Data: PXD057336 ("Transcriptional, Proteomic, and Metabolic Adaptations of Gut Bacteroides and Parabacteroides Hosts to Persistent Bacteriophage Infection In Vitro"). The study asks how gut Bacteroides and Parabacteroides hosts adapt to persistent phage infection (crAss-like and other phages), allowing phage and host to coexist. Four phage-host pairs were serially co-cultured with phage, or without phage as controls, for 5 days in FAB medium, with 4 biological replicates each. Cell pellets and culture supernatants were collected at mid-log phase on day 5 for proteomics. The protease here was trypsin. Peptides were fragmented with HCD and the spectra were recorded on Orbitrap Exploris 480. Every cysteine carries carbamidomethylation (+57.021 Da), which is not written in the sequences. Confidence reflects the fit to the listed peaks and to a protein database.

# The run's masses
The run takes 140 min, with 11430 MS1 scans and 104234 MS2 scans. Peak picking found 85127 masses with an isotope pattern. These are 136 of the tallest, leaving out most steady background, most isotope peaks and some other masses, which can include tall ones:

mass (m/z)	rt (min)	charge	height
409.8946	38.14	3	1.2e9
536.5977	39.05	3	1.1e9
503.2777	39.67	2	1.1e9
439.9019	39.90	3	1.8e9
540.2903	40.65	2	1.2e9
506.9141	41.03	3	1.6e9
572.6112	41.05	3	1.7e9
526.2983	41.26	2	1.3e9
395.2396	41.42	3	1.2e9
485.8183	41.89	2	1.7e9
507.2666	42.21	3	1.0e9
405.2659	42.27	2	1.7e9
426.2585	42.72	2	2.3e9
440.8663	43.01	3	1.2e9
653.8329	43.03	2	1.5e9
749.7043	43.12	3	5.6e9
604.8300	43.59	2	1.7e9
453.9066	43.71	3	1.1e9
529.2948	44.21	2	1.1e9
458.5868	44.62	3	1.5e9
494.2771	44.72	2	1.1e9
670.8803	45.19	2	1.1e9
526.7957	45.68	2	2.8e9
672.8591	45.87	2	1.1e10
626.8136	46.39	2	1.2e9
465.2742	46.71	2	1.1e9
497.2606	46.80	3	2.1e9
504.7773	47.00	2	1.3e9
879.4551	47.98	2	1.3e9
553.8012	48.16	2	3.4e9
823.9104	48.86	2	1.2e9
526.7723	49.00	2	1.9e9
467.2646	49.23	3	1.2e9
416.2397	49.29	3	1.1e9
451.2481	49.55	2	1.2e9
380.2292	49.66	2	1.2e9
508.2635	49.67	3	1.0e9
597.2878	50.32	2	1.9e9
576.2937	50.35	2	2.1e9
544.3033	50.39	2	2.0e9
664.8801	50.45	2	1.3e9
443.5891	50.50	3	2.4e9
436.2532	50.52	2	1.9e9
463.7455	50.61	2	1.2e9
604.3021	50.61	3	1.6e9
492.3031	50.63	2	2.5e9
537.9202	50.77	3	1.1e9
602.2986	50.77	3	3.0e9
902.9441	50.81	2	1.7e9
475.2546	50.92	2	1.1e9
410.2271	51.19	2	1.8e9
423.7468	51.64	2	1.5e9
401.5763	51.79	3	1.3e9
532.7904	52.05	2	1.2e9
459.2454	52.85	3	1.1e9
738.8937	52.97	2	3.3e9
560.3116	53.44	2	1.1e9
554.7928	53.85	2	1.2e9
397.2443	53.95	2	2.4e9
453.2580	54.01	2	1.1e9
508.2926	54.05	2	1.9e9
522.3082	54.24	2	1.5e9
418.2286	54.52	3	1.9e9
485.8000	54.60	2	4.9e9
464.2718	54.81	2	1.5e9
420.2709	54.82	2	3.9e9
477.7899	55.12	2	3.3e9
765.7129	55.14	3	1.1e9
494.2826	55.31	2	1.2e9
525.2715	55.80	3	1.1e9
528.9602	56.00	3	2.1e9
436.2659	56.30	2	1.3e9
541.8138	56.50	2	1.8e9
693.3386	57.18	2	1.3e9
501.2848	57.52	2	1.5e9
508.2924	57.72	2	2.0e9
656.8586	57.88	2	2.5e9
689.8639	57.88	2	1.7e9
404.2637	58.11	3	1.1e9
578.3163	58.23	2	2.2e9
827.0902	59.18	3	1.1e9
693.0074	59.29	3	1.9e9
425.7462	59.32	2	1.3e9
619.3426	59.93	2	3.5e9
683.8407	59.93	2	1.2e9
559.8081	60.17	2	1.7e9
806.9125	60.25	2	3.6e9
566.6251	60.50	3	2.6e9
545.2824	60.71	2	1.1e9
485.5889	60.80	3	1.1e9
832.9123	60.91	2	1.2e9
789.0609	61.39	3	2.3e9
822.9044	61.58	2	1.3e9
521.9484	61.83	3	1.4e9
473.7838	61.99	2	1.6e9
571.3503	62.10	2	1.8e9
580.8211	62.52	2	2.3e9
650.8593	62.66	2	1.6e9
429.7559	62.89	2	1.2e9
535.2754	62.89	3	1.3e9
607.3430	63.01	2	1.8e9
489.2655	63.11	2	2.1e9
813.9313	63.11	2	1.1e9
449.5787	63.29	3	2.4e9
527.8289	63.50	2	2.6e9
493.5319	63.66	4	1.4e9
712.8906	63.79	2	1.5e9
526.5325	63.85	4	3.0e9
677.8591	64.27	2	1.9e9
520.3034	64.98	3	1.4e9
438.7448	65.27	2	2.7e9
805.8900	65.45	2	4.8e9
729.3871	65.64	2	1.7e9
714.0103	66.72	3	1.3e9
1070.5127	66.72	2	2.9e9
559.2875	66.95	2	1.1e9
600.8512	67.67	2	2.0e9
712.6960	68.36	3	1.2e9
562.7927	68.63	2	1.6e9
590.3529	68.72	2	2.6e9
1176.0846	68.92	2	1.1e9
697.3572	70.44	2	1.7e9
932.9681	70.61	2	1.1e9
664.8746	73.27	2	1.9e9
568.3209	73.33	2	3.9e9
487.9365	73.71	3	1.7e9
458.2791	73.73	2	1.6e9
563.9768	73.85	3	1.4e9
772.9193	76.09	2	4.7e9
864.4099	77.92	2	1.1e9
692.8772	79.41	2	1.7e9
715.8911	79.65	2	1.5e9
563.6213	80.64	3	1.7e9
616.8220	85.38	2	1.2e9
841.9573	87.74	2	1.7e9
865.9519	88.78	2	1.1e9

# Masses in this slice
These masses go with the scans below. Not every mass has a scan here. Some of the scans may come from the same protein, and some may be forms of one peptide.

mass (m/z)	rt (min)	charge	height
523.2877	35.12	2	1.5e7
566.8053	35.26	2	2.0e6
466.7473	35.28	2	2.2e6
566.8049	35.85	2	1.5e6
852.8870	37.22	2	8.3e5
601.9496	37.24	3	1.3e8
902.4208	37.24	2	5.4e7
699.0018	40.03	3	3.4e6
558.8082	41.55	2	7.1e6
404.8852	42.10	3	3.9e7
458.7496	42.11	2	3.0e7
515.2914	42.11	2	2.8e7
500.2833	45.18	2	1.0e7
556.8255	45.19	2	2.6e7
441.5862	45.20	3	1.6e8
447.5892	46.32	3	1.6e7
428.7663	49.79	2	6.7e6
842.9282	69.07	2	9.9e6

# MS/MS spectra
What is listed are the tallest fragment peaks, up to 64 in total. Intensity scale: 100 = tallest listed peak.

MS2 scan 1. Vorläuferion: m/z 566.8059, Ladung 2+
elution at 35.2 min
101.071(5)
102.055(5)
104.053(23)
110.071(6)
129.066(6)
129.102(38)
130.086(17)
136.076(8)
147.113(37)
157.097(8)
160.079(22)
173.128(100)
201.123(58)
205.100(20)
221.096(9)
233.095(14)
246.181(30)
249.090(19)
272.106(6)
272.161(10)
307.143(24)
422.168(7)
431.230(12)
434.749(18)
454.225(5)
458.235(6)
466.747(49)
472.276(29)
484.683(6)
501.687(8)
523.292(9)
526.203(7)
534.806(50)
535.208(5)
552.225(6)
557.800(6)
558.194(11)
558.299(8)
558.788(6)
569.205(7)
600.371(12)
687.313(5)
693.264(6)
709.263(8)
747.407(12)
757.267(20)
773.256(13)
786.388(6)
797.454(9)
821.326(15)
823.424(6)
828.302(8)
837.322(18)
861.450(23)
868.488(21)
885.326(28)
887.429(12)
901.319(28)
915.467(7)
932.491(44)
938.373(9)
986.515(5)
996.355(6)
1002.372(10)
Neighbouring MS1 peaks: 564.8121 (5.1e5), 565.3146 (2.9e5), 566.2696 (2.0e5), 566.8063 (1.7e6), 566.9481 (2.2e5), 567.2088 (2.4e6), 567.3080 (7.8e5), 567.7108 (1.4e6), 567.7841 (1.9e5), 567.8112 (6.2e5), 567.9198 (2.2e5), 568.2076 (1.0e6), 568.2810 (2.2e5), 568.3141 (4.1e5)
Peak assignments:
y1	147.113
y2	246.181
y4	472.276
y5	600.371
y6	747.407
y7	861.450
y7^2	431.230
y8	932.491
y8^2	466.747
y9^2	523.292
b2	201.123
b3	272.161
b8	887.429
y1-H2O	129.102
y1-NH3	130.086
y7-CH4SO	797.454
y8-CH4SO	868.488
y8-NH3	915.467
y8-CH4SO^2	434.749
y8-NH3^2	458.235
a2	173.128
precursor-CH4SO^2	534.806
precursor-H2O^2	557.800
E immonium	102.055
M immonium	104.053
precursor-H2O^2 13C	558.299
Leading candidate: SLANM(+15.99)KPEVK [confident]
From: OmpA family protein (DWX27_06550, A0A3E4I2T6, Bacteroides intestinalis)

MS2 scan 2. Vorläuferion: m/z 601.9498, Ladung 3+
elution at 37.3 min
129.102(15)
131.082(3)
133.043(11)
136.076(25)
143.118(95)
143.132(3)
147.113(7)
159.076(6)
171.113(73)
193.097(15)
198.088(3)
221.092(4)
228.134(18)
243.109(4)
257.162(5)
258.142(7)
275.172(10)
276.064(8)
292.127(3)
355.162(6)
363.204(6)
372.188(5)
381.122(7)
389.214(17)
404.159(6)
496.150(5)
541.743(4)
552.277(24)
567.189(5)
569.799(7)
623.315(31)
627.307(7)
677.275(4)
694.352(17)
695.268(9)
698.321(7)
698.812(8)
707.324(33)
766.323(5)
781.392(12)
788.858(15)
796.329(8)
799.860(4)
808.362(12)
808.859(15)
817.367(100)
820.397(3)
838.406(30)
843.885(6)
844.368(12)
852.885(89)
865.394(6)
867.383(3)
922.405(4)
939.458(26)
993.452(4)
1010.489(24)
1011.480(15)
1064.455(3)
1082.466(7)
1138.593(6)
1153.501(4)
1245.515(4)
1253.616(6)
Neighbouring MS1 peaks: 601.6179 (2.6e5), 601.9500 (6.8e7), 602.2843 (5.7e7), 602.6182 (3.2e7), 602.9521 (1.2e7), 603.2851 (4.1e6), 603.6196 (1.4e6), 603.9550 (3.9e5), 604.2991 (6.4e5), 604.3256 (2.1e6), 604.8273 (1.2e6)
Peak assignments:
y1	147.113
y2	275.172
y3	389.214
y4	552.277
y5	623.315
y6	694.352
y8	838.406
y9	939.458
y10	1010.489
y11	1138.593
y11^2	569.799
y12	1253.616
y12^2	627.307
y13^2	707.324
y14^2	788.858
y15^2	817.367
y16^2	852.885
b2	171.113
b3	228.134
b8	865.394
y1-H2O	129.102
y2-H2O	257.162
y2-NH3	258.142
y3-NH3	372.188
y8-H2O	820.397
y13-H2O^2	698.321
y13-NH3^2	698.812
y15-H2O^2	808.362
y15-NH3^2	808.859
y16-H2O^2	843.885
y16-NH3^2	844.368
a2	143.118
int. TG-CO	131.082
int. TG	159.076
int. GY-CO	193.097
int. GY	221.092
int. NQ	243.109
int. CD	276.064
int. AGY	292.127
int. GYC	381.122
int. CDK	404.159
int. GYCD	496.150
C(cam) immonium	133.043
Y immonium	136.076
Leading candidate: VAGYCDKATGSAAYNQK [confident]
From: OmpA family protein (DWX27_06550, A0A3E4I2T6, Bacteroides intestinalis)

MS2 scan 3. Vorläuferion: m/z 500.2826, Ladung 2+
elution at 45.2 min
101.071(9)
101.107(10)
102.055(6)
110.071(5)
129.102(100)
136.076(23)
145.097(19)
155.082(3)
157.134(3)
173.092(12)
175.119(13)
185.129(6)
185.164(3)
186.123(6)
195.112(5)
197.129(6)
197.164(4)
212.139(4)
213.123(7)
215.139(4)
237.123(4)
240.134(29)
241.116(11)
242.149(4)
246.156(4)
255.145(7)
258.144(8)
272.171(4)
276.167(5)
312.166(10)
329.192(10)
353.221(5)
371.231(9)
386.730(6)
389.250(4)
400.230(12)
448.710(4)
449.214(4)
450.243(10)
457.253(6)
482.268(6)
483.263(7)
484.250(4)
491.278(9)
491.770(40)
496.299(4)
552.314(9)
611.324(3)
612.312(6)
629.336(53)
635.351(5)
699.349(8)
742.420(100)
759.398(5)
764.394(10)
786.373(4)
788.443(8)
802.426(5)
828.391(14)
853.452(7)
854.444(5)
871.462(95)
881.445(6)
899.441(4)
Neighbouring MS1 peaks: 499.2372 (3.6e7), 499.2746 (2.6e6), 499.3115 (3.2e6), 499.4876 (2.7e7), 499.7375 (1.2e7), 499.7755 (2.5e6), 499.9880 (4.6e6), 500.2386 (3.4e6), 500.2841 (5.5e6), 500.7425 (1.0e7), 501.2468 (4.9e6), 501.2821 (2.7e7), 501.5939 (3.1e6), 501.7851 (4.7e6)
Peak assignments:
y1	175.119
y2	272.171
y3	329.192
y4	400.230
y6	629.336
y7	742.420
y8	871.462
b2	258.144
b3	371.231
y2-NH3	255.145
y3-NH3	312.166
y5-H2O	483.263
y5-NH3	484.250
y6-H2O	611.324
y6-NH3	612.312
y8-H2O	853.452
y8-NH3	854.444
b2-H2O	240.134
b2-NH3	241.116
b3-H2O	353.221
a1	101.107
precursor-H2O^2	491.278
precursor-NH3^2	491.770
int. TA-CO	145.097
int. GP	155.082
int. TA	173.092
int. IQ	242.149
Q immonium	101.071
E immonium	102.055
Leading candidate: KEIQTAGPR [confident]
From: OmpA family protein (DWX27_06550, A0A3E4I2T6, Bacteroides intestinalis)

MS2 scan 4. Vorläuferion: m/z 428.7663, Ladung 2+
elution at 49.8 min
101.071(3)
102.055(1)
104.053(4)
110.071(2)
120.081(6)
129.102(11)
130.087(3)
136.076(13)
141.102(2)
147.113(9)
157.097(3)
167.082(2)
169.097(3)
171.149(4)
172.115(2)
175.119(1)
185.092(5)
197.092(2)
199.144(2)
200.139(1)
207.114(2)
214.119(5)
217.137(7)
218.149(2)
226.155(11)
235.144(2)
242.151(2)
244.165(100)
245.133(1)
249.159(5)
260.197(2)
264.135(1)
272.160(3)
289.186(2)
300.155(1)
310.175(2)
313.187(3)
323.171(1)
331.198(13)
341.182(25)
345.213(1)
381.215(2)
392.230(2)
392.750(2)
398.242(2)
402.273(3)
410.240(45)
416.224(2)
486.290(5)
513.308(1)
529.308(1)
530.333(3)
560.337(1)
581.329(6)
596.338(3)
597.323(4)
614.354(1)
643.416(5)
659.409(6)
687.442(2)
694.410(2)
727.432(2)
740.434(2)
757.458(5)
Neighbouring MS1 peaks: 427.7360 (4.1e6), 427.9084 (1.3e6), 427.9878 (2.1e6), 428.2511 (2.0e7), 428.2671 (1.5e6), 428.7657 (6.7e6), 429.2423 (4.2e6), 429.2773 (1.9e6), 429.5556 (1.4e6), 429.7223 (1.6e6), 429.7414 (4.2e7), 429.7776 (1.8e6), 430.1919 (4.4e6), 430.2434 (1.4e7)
Peak assignments:
y1	147.113
y2	218.149
y3	289.186
y4	402.273
y5	530.333
y6	643.416
y7	757.458
b2	214.119
y1-H2O	129.102
y1-NH3	130.087
y2-H2O	200.139
y3-NH3	272.160
y5-NH3	513.308
y7-NH3	740.434
b2-NH3	197.092
b3-NH3	310.175
Q immonium	101.071
Leading candidate: VNIQLAAK [fairly confident]
From: OmpA family protein (DWX27_06550, A0A3E4I2T6, Bacteroides intestinalis)

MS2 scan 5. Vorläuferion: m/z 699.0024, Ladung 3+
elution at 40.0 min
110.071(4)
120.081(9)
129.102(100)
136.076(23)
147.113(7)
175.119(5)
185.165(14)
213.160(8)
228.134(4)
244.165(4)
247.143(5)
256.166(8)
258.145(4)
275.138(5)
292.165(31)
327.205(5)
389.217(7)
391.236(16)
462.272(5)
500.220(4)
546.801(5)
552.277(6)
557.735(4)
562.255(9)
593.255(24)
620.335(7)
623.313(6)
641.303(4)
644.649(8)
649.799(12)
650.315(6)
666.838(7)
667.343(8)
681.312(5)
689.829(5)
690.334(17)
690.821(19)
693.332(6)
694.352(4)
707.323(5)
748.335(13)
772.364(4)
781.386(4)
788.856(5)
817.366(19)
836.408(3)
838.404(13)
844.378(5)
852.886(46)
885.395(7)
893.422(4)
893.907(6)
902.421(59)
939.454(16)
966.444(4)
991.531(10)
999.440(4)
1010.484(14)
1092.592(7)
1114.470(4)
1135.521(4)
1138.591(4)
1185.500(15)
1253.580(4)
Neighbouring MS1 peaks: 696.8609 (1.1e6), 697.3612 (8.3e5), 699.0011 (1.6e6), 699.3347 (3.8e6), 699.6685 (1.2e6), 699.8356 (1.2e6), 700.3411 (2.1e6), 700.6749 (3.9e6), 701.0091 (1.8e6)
Compared with scan 2, the neutral mass is about 291.16 Da heavier. The peaks in common include that scan's y8, y9, y10, y11, y13^2, y14^2, y15^2 and y16^2. Shifted by that mass: that scan's b2 to 462.272 (b4 here).
Peak assignments:
y1	147.113
y3	389.217
y4	552.277
y5	623.313
y6	694.352
y7	781.386
y8	838.404
y9	939.454
y10	1010.484
y11	1138.591
y13^2	707.323
y14^2	788.856
y15^2	817.366
y16^2	852.886
y17^2	902.421
y18^3	644.649
b2	292.165
b3	391.236
b4	462.272
b15^2	772.364
y1-H2O	129.102
y2-NH3	258.145
y16-NH3^2	844.378
y17-H2O^2	893.422
y17-NH3^2	893.907
b2-NH3	275.138
precursor-NH3^3	693.332
int. VAG	228.134
Y immonium	136.076
Leading candidate: YKVAGYCDKATGSAAYNQK [confident]
From: OmpA family protein (DWX27_06550, A0A3E4I2T6, Bacteroides intestinalis)

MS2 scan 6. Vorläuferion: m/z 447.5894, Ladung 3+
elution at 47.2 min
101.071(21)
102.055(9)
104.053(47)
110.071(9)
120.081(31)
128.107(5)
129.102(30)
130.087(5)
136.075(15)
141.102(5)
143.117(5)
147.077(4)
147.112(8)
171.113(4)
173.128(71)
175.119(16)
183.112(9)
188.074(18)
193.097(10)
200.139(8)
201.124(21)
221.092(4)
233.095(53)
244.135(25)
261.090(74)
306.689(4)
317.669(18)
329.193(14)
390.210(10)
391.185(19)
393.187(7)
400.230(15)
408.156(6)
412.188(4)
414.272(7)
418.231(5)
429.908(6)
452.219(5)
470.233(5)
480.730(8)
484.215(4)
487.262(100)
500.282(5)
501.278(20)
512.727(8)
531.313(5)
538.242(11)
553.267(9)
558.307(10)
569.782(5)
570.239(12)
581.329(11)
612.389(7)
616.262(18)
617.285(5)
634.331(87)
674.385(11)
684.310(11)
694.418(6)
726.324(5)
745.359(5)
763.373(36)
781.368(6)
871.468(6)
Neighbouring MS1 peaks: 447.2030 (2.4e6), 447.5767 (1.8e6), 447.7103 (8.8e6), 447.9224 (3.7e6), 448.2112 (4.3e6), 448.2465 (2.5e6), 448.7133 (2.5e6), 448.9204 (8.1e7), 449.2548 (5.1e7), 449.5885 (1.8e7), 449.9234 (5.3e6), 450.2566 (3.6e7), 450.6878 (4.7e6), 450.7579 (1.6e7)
Relative to scan 3, this peptide measures about 341.20 Da heavier. The peaks in common include that scan's y1, y3, y4 and y8.
Peak assignments:
y1	175.119
y3	329.193
y4	400.230
y5	501.278
y8	871.468
y9^2	500.282
b5-H2O	581.329
b6-H2O	694.418
a1	102.055
a2	201.124
Q immonium	101.071
Leading candidate: EVIKEIQTAGPR [fairly confident]
From: OmpA family protein (DWX27_06550, A0A3E4I2T6, Bacteroides intestinalis)
Likely interfering peptide: MEFPTNR [z=2] - b2 261.090, y3 390.210, b3 408.156, y4 487.262, y5 634.331, y6 763.373

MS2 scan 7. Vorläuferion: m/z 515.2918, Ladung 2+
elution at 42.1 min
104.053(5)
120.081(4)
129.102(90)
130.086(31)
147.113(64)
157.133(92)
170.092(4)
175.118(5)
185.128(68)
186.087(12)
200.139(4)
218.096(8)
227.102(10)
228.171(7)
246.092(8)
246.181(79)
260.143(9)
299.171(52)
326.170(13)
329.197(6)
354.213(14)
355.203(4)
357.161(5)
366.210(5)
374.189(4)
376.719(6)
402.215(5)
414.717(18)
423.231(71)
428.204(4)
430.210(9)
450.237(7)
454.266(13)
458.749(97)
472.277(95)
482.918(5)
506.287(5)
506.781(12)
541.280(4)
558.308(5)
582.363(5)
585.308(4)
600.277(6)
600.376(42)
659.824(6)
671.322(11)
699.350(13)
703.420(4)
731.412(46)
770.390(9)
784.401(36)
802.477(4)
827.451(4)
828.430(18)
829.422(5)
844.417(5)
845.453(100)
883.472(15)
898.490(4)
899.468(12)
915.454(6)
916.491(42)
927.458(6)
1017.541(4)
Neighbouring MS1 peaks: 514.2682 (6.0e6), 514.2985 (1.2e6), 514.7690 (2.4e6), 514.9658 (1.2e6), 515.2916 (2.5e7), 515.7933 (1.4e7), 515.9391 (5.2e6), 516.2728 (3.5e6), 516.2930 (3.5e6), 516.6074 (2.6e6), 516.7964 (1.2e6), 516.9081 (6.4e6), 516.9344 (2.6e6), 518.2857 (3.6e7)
Against scan 1, the neutral mass is about 103.03 Da lighter. Shared peaks include that scan's y1, y2, y4 and y5. Moved by the same mass: scan 1's b8 to 784.401 (b7 here).
Peak assignments:
y1	147.113
y2	246.181
y4	472.277
y5	600.376
y6	731.412
y6^2	366.210
y7	845.453
y7^2	423.231
y8	916.491
y8^2	458.749
b2	185.128
b3	299.171
b4	430.210
b5	558.308
b7	784.401
b8	883.472
y1-H2O	129.102
y1-NH3	130.086
y2-H2O	228.171
y4-H2O	454.266
y5-H2O	582.363
y7-H2O	827.451
y7-NH3	828.430
y7-NH3^2	414.717
y8-NH3	899.468
y8-NH3^2	450.237
b5-NH3	541.280
a2	157.133
a4	402.215
precursor-H2O^2	506.287
precursor-NH3^2	506.781
int. AN	186.087
int. NM-CO	218.096
int. PE	227.102
int. NM	246.092
int. MK	260.143
int. PEV	326.170
M immonium	104.053
Leading candidate: LANMKPEVK [confident]
From: OmpA family protein (DWX27_06550, A0A3E4I2T6, Bacteroides intestinalis)

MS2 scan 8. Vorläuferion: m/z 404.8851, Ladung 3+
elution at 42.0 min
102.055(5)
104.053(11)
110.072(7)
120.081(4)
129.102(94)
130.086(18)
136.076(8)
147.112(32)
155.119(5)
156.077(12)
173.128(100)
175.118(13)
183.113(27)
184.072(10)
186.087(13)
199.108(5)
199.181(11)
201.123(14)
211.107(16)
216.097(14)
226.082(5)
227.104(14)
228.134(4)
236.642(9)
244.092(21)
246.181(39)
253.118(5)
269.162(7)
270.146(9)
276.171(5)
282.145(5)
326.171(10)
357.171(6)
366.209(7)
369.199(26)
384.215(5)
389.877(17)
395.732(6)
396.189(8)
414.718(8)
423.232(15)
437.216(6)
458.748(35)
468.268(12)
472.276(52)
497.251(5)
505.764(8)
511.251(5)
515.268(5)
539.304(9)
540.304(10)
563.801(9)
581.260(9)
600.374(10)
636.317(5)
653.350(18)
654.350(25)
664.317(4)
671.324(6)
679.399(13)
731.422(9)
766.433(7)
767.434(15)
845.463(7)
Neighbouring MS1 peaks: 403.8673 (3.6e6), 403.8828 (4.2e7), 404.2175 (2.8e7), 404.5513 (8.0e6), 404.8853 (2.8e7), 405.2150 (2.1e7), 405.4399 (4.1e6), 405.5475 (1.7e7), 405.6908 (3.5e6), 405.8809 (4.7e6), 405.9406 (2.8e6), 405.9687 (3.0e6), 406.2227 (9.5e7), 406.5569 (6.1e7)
Relative to scan 7, the neutral mass is about 183.06 Da heavier. The two peak together, so the shorter may have broken off the longer in the ion source. The peaks in common include that scan's y1, y2, y4, y5, y6^2, y7, y7^2 and y8^2.
Peak assignments:
y1	147.112
y2	246.181
y4	472.276
y4^2	236.642
y5	600.374
y6^2	366.209
y7	845.463
y7^2	423.232
y8^2	458.748
b2	184.072
y1-H2O	129.102
y1-NH3	130.086
y7-NH3^2	414.718
a2	156.077
a3	269.162
int. PEV	326.171
E immonium	102.055
M immonium	104.053
Leading candidate: NS(-18.01)LANMKPEVK [fairly confident]
From: OmpA family protein (DWX27_06550, A0A3E4I2T6, Bacteroides intestinalis)

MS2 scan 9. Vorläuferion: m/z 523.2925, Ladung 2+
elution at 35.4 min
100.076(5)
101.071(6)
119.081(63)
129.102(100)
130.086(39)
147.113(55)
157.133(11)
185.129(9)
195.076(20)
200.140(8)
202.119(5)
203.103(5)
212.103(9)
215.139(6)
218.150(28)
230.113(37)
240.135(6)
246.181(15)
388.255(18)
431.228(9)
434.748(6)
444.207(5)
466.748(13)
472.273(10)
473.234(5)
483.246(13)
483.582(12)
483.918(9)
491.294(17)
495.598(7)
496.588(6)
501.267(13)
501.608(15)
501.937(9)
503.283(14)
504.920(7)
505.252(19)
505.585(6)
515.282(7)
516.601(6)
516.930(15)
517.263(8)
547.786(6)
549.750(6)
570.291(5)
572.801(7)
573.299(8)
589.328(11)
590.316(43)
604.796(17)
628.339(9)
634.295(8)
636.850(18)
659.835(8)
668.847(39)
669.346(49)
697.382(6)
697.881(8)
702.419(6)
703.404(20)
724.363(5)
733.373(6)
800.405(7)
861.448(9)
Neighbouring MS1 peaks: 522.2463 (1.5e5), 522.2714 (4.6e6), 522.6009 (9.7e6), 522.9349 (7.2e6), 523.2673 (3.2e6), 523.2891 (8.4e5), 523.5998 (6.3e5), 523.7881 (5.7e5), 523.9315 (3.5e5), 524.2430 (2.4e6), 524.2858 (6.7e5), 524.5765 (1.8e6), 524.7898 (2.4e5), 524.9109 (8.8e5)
Compared with scan 7, this peptide measures about 16.00 Da heavier. Shared peaks include scan 7's b2, y1, y2 and y4. Shifted by that mass, divided by the ion's charge: that scan's b7 to 800.405, y7 to 861.448, y7^2 to 431.228, y8^2 to 466.748.
Peak assignments:
y1	147.113
y2	246.181
y4	472.273
y7	861.448
y7^2	431.228
y8^2	466.748
b2	185.129
b7	800.405
y1-H2O	129.102
y1-NH3	130.086
y8-CH4SO^2	434.748
a2	157.133
Leading candidate: LANM(+15.99)KPEVK [confident]
From: OmpA family protein (DWX27_06550, A0A3E4I2T6, Bacteroides intestinalis)

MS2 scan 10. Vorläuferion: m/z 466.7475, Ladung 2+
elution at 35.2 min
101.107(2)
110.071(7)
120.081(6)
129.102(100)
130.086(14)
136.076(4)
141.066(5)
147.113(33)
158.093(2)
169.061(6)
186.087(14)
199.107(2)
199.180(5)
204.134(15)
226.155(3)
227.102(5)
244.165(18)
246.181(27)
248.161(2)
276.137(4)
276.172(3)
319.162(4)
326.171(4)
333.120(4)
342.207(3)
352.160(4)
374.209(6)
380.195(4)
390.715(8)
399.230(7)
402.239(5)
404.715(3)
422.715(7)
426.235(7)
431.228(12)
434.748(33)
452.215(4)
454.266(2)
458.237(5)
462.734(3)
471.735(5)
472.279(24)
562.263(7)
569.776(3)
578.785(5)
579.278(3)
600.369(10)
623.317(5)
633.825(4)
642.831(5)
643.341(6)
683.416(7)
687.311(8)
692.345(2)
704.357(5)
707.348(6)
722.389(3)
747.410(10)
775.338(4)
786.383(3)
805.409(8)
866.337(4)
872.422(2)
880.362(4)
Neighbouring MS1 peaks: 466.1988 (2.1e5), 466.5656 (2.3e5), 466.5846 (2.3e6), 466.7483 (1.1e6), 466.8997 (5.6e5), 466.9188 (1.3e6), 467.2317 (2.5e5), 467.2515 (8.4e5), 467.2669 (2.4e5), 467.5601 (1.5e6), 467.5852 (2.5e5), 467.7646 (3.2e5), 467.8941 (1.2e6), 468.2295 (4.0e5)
Relative to scan 9, this peptide measures about 113.09 Da lighter. The peaks in common include scan 9's y1, y2, y4 and y7^2. Shifted by that mass: scan 9's b7 to 687.311 (b6 here).
Peak assignments:
y1	147.113
y2	246.181
y4	472.279
y5	600.369
y6	747.410
y6^2	374.209
y7^2	431.228
b2	186.087
b3	333.120
b6	687.311
b7	786.383
y1-H2O	129.102
y1-NH3	130.086
y4-H2O	454.266
y6-CH4SO^2	342.207
y7-CH4SO^2	399.230
y7-NH3^2	422.715
b2-NH3	169.061
b6-CH4SO	623.317
a2	158.093
precursor-CH4SO^2	434.748
precursor-NH3^2	458.237
int. PEV	326.171
K immonium	101.107
Leading candidate: ANM(+15.99)KPEVK [confident]
From: OmpA family protein (DWX27_06550, A0A3E4I2T6, Bacteroides intestinalis)

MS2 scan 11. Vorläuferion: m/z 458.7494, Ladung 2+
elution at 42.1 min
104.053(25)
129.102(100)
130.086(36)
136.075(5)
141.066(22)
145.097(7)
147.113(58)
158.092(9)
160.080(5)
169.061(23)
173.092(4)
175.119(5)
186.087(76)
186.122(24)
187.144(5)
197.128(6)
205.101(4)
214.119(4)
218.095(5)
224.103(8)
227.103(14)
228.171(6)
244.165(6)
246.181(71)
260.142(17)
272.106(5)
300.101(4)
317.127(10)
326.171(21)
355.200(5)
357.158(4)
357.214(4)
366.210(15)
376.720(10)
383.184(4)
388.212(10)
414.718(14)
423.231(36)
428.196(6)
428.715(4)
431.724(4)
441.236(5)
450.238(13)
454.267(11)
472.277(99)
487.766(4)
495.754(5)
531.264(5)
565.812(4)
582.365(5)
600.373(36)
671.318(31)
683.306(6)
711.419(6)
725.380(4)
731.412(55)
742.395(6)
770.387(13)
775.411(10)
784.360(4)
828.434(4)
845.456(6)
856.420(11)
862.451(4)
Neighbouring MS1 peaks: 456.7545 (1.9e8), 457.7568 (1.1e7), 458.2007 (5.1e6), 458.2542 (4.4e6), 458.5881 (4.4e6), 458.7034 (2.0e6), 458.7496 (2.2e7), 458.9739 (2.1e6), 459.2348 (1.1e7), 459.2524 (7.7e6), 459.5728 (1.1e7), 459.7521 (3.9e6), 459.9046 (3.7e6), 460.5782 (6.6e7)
Relative to scan 10, this peptide measures about 16.00 Da lighter. Shared peaks include scan 10's b2, y1, y2, y4 and y5. Shifted by that mass, divided by the ion's charge: scan 10's b3 to 317.127, b6 to 671.318, b7 to 770.387, y6 to 731.412, y6^2 to 366.210.
Peak assignments:
y1	147.113
y2	246.181
y4	472.277
y5	600.373
y6	731.412
y6^2	366.210
y7	845.456
y7^2	423.231
b2	186.087
b3	317.127
b6	671.318
b7	770.387
y1-H2O	129.102
y1-NH3	130.086
y2-H2O	228.171
y3-H2O	357.214
y4-H2O	454.267
y5-H2O	582.365
y7-NH3	828.434
y7-NH3^2	414.718
b2-NH3	169.061
b3-NH3	300.101
b4-NH3	428.196
a2	158.092
a7	742.395
precursor-NH3^2	450.238
int. PE	227.103
int. MK	260.142
int. PEV	326.171
int. KPE	355.200
M immonium	104.053
Leading candidate: ANMKPEVK [confident]
From: OmpA family protein (DWX27_06550, A0A3E4I2T6, Bacteroides intestinalis)

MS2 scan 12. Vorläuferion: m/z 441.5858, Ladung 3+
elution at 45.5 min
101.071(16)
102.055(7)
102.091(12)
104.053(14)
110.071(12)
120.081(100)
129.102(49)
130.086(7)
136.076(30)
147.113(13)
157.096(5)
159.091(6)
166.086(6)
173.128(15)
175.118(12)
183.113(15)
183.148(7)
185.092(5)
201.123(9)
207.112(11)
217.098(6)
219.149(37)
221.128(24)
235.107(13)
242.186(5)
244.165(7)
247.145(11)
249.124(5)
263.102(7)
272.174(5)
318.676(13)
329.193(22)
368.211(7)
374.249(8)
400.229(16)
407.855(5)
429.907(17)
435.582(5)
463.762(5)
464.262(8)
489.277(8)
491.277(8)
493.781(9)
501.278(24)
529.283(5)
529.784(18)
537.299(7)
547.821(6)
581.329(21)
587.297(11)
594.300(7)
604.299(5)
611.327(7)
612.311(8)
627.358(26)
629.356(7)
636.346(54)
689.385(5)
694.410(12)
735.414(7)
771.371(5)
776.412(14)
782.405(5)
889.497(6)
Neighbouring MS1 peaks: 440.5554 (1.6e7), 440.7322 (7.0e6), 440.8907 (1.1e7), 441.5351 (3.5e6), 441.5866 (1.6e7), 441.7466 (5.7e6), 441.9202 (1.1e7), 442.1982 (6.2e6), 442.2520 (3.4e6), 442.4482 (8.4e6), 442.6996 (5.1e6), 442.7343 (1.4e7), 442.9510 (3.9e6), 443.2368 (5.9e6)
Against scan 6, the neutral mass is about 18.01 Da lighter. The peaks in common include that scan's y1, y3, y4 and y5. Moved by the same mass, divided by the ion's charge: that scan's y9^2 to 491.277.
Peak assignments:
y1	175.118
y2	272.174
y3	329.193
y4	400.229
y5	501.278
y9^2	491.277
y10^2	547.821
b5	581.329
b6	694.410
y6-H2O	611.327
y6-NH3	612.311
a1	102.055
a2	201.123
precursor-H2O^3	435.582
Q immonium	101.071
Leading candidate: EVIKE(-18.01)IQTAGPR [leaning]
From: OmpA family protein (DWX27_06550, A0A3E4I2T6, Bacteroides intestinalis), if the peptide is right

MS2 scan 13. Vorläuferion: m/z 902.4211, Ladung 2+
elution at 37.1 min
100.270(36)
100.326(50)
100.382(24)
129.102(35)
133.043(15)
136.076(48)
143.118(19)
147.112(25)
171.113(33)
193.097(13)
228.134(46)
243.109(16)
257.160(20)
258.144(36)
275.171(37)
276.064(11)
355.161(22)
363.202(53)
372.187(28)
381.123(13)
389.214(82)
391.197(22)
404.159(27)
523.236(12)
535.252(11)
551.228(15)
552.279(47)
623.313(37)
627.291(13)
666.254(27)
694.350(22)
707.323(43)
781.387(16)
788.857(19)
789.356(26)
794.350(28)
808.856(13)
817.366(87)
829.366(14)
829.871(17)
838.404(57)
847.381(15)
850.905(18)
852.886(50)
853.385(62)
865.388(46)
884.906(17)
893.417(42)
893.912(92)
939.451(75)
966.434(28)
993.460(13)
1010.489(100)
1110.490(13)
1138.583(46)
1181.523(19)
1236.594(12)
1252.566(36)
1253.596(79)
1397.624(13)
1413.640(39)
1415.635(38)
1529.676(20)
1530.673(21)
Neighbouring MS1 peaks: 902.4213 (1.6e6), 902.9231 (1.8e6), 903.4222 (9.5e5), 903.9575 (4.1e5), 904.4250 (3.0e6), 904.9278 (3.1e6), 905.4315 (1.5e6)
Same neutral mass as scan 2, in a different charge state and at about the same time. The peaks in common include that scan's y8, y9, y10, y11, y13^2, y14^2, y15^2 and y16^2.
Peak assignments:
y1	147.112
y2	275.171
y3	389.214
y4	552.279
y5	623.313
y6	694.350
y7	781.387
y8	838.404
y9	939.451
y10	1010.489
y11	1138.583
y13	1413.640
y13^2	707.323
y14^2	788.857
y15^2	817.366
y16^2	852.886
b2	171.113
b3	228.134
b4	391.197
b5	551.228
b6	666.254
b7	794.350
b8	865.388
b9	966.434
b11	1110.490
b12	1181.523
b13	1252.566
b14	1415.635
b15	1529.676
b16^2	829.366
y1-H2O	129.102
y2-H2O	257.160
y2-NH3	258.144
y3-NH3	372.187
y4-NH3	535.252
y10-NH3	993.460
y12-NH3	1236.594
y15-NH3^2	808.856
b8-H2O	847.381
b14-H2O	1397.624
a2	143.118
a4	363.202
a5	523.236
precursor-H2O^2	893.417
precursor-NH3^2	893.912
int. NQ	243.109
int. CD	276.064
int. GYC	381.123
int. CDK	404.159
C(cam) immonium	133.043
Y immonium	136.076
y14^2 13C	789.356
b16^2 13C	829.871
y16^2 13C	853.385
b15 13C	1530.673
Leading candidate: VAGYCDKATGSAAYNQK [confident]
From: OmpA family protein (DWX27_06550, A0A3E4I2T6, Bacteroides intestinalis)

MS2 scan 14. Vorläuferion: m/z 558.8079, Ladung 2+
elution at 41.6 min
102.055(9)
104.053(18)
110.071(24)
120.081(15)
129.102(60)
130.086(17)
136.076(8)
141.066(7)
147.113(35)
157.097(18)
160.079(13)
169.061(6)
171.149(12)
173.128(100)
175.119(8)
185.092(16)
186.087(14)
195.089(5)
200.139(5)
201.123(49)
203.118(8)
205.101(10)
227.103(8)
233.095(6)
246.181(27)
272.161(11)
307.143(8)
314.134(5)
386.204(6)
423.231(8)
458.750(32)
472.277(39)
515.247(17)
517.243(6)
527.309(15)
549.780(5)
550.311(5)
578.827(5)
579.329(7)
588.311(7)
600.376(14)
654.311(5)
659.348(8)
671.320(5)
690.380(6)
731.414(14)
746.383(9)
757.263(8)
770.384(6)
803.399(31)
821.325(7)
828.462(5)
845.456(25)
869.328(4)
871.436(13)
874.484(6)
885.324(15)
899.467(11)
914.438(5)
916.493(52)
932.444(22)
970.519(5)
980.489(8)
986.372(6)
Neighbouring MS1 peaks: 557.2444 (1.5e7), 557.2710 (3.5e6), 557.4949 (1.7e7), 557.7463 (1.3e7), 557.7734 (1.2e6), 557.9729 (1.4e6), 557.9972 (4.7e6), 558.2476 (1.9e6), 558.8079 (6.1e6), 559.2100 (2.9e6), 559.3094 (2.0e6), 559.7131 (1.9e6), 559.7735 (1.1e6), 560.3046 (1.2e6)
Against scan 1, this peptide measures about 16.00 Da lighter. Recurring here: that scan's b2, b3, y1, y2, y4 and y5. Moved by the same mass, divided by the ion's charge: scan 1's b8 to 871.436, y6 to 731.414, y7 to 845.456, y7^2 to 423.231, y8 to 916.493.
Peak assignments:
y1	147.113
y2	246.181
y4	472.277
y5	600.376
y6	731.414
y7	845.456
y7^2	423.231
y8	916.493
y8^2	458.750
b2	201.123
b3	272.161
b4	386.204
b5	517.243
b8	871.436
y1-H2O	129.102
y1-NH3	130.086
y8-NH3	899.467
a2	173.128
int. AN	186.087
int. PE	227.103
E immonium	102.055
M immonium	104.053
Leading candidate: SLANMKPEVK [confident]
From: OmpA family protein (DWX27_06550, A0A3E4I2T6, Bacteroides intestinalis)

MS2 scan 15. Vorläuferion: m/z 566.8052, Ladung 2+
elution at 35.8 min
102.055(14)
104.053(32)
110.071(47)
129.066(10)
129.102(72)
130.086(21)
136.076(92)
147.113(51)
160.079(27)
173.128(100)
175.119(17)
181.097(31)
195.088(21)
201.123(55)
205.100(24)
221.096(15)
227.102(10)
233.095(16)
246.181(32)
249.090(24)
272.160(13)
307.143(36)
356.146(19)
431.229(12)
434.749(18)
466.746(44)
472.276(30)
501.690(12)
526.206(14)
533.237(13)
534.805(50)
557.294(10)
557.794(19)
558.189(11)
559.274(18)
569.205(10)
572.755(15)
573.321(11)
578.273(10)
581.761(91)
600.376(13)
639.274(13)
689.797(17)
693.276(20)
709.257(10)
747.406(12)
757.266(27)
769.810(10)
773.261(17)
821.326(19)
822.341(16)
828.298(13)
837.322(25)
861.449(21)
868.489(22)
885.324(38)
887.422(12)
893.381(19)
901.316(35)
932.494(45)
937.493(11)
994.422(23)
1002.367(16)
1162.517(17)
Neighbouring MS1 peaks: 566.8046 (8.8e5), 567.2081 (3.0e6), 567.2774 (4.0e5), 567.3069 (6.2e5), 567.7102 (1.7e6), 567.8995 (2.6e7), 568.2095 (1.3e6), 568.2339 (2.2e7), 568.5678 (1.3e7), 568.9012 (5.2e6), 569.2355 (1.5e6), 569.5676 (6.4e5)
Same precursor as scan 1. The peaks in common include scan 1's y2, y4, y5, y6, y7, y7^2, y8 and y8^2.
Peak assignments:
y1	147.113
y2	246.181
y4	472.276
y5	600.376
y6	747.406
y7	861.449
y7^2	431.229
y8	932.494
y8^2	466.746
b2	201.123
b3	272.160
b5	533.237
b8	887.422
y1-H2O	129.102
y1-NH3	130.086
y8-CH4SO	868.489
y8-CH4SO^2	434.749
a2	173.128
precursor-CH4SO^2	534.805
precursor-H2O^2	557.794
E immonium	102.055
M immonium	104.053
Leading candidate: SLANM(+15.99)KPEVK [confident]
From: OmpA family protein (DWX27_06550, A0A3E4I2T6, Bacteroides intestinalis)

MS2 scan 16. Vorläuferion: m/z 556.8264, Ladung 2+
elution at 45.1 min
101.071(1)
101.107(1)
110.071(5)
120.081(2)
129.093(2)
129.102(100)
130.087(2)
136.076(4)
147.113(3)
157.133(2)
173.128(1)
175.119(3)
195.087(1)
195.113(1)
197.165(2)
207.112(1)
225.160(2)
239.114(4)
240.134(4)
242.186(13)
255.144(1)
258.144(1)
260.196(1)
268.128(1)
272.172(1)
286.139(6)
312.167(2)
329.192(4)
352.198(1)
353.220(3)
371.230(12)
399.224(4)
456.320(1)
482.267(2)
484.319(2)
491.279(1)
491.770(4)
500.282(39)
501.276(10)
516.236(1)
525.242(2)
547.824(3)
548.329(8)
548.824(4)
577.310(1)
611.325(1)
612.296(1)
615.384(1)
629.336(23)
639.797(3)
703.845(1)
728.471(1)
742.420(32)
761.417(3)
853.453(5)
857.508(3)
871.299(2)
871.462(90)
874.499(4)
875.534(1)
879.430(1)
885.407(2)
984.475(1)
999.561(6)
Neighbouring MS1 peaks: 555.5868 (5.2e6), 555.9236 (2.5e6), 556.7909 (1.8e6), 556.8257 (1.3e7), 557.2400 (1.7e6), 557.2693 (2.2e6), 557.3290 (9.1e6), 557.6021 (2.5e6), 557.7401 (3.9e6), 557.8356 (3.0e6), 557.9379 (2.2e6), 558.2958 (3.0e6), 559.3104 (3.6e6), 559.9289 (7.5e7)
Compared with scan 3, the neutral mass is about 113.09 Da heavier. The two peak together, so the shorter may have broken off the longer in the ion source. Shared peaks include scan 3's y1, y2, y3, y6, y7 and y8. Shifted by that mass: scan 3's b2 to 371.230 (b3 here).
Peak assignments:
y1	175.119
y2	272.172
y3	329.192
y5	501.276
y6	629.336
y7	742.420
y8	871.462
y9	999.561
y9^2	500.282
b2	242.186
b3	371.230
y2-NH3	255.144
y3-NH3	312.167
y6-H2O	611.325
y8-H2O	853.453
y9-H2O^2	491.279
y9-NH3^2	491.770
b2-NH3	225.160
b3-H2O	353.220
precursor-H2O^2	547.824
int. KE-H2O	240.134
int. KE	258.144
Q immonium	101.071
K immonium	101.107
Leading candidate: IKEIQTAGPR [confident]
From: OmpA family protein (DWX27_06550, A0A3E4I2T6, Bacteroides intestinalis)

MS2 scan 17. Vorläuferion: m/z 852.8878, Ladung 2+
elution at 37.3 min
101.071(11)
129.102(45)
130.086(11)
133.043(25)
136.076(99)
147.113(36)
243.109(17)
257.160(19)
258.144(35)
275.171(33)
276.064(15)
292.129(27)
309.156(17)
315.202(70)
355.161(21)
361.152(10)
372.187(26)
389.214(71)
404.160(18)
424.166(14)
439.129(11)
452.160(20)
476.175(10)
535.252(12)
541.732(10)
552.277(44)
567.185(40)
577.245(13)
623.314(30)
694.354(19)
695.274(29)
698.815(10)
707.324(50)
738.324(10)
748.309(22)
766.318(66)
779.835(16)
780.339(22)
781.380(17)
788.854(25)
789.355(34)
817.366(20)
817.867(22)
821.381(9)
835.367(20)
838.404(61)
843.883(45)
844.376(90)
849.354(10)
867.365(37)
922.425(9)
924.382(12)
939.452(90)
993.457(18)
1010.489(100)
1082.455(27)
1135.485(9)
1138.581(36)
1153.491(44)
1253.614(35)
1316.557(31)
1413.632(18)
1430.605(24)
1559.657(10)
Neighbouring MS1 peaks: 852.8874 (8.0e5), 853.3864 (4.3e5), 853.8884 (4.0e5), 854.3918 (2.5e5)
Relative to scan 2, this peptide measures about 99.07 Da lighter. The two peak together, so the shorter may have broken off the longer in the ion source. Recurring here: that scan's y8, y9, y10, y11, y12, y13^2, y14^2 and y15^2. Moved by the same mass: scan 2's b8 to 766.318 (b7 here).
Peak assignments:
y1	147.113
y2	275.171
y3	389.214
y4	552.277
y5	623.314
y6	694.354
y7	781.380
y8	838.404
y9	939.452
y10	1010.489
y11	1138.581
y12	1253.614
y13	1413.632
y13^2	707.324
y14^2	788.854
y15^2	817.366
b3	292.129
b4	452.160
b5	567.185
b6	695.274
b7	766.318
b8	867.365
b9	924.382
b11	1082.455
b11^2	541.732
b12	1153.491
b12^2	577.245
b13	1316.557
b14	1430.605
b15^2	779.835
y1-H2O	129.102
y1-NH3	130.086
y2-H2O	257.160
y2-NH3	258.144
y3-NH3	372.187
y4-NH3	535.252
y8-NH3	821.381
y9-NH3	922.425
y10-NH3	993.457
y13-NH3^2	698.815
y14-NH3^2	780.339
b7-H2O	748.309
b8-H2O	849.354
b12-H2O	1135.485
a2	101.071
a4	424.166
a7	738.324
precursor-H2O^2	843.883
precursor-NH3^2	844.376
int. NQ	243.109
int. CD	276.064
int. CDK	404.160
int. YCD	439.129
C(cam) immonium	133.043
Y immonium	136.076
y14^2 13C	789.355
y15^2 13C	817.867
Leading candidate: AGYCDKATGSAAYNQK [confident]
From: OmpA family protein (DWX27_06550, A0A3E4I2T6, Bacteroides intestinalis)

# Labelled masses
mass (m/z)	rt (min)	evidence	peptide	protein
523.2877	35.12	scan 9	LANM(+15.99)KPEVK	OmpA family protein (A0A3E4I2T6)
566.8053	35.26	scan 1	SLANM(+15.99)KPEVK	OmpA family protein (A0A3E4I2T6)
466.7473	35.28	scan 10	ANM(+15.99)KPEVK	OmpA family protein (A0A3E4I2T6)
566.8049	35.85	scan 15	SLANM(+15.99)KPEVK	OmpA family protein (A0A3E4I2T6)
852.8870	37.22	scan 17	AGYCDKATGSAAYNQK	OmpA family protein (A0A3E4I2T6)
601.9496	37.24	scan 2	VAGYCDKATGSAAYNQK	OmpA family protein (A0A3E4I2T6)
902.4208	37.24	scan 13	VAGYCDKATGSAAYNQK	OmpA family protein (A0A3E4I2T6)
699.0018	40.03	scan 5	YKVAGYCDKATGSAAYNQK	OmpA family protein (A0A3E4I2T6)
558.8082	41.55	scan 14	SLANMKPEVK	OmpA family protein (A0A3E4I2T6)
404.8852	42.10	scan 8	NS(-18.01)LANMKPEVK	OmpA family protein (A0A3E4I2T6)
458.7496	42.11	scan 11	ANMKPEVK	OmpA family protein (A0A3E4I2T6)
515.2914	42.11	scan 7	LANMKPEVK	OmpA family protein (A0A3E4I2T6)
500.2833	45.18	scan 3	KEIQTAGPR	OmpA family protein (A0A3E4I2T6)
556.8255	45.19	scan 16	IKEIQTAGPR	OmpA family protein (A0A3E4I2T6)
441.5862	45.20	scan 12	EVIKE(-18.01)IQTAGPR (uncertain)	OmpA family protein (A0A3E4I2T6), if the peptide is right
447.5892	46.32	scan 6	EVIKEIQTAGPR	OmpA family protein (A0A3E4I2T6)
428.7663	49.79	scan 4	VNIQLAAK	OmpA family protein (A0A3E4I2T6)
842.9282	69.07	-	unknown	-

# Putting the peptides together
- Scans 1, 2, 3, 4, 5, 6, 7, 8, 9, 10, 11, 13, 14, 15, 16 and 17: 11 peptides of OmpA family protein (DWX27_06550, A0A3E4I2T6, Bacteroides intestinalis). These scans cover residues 264-286, 303-310 and 320-338 of its 385 residues. Scan 12 may belong here too.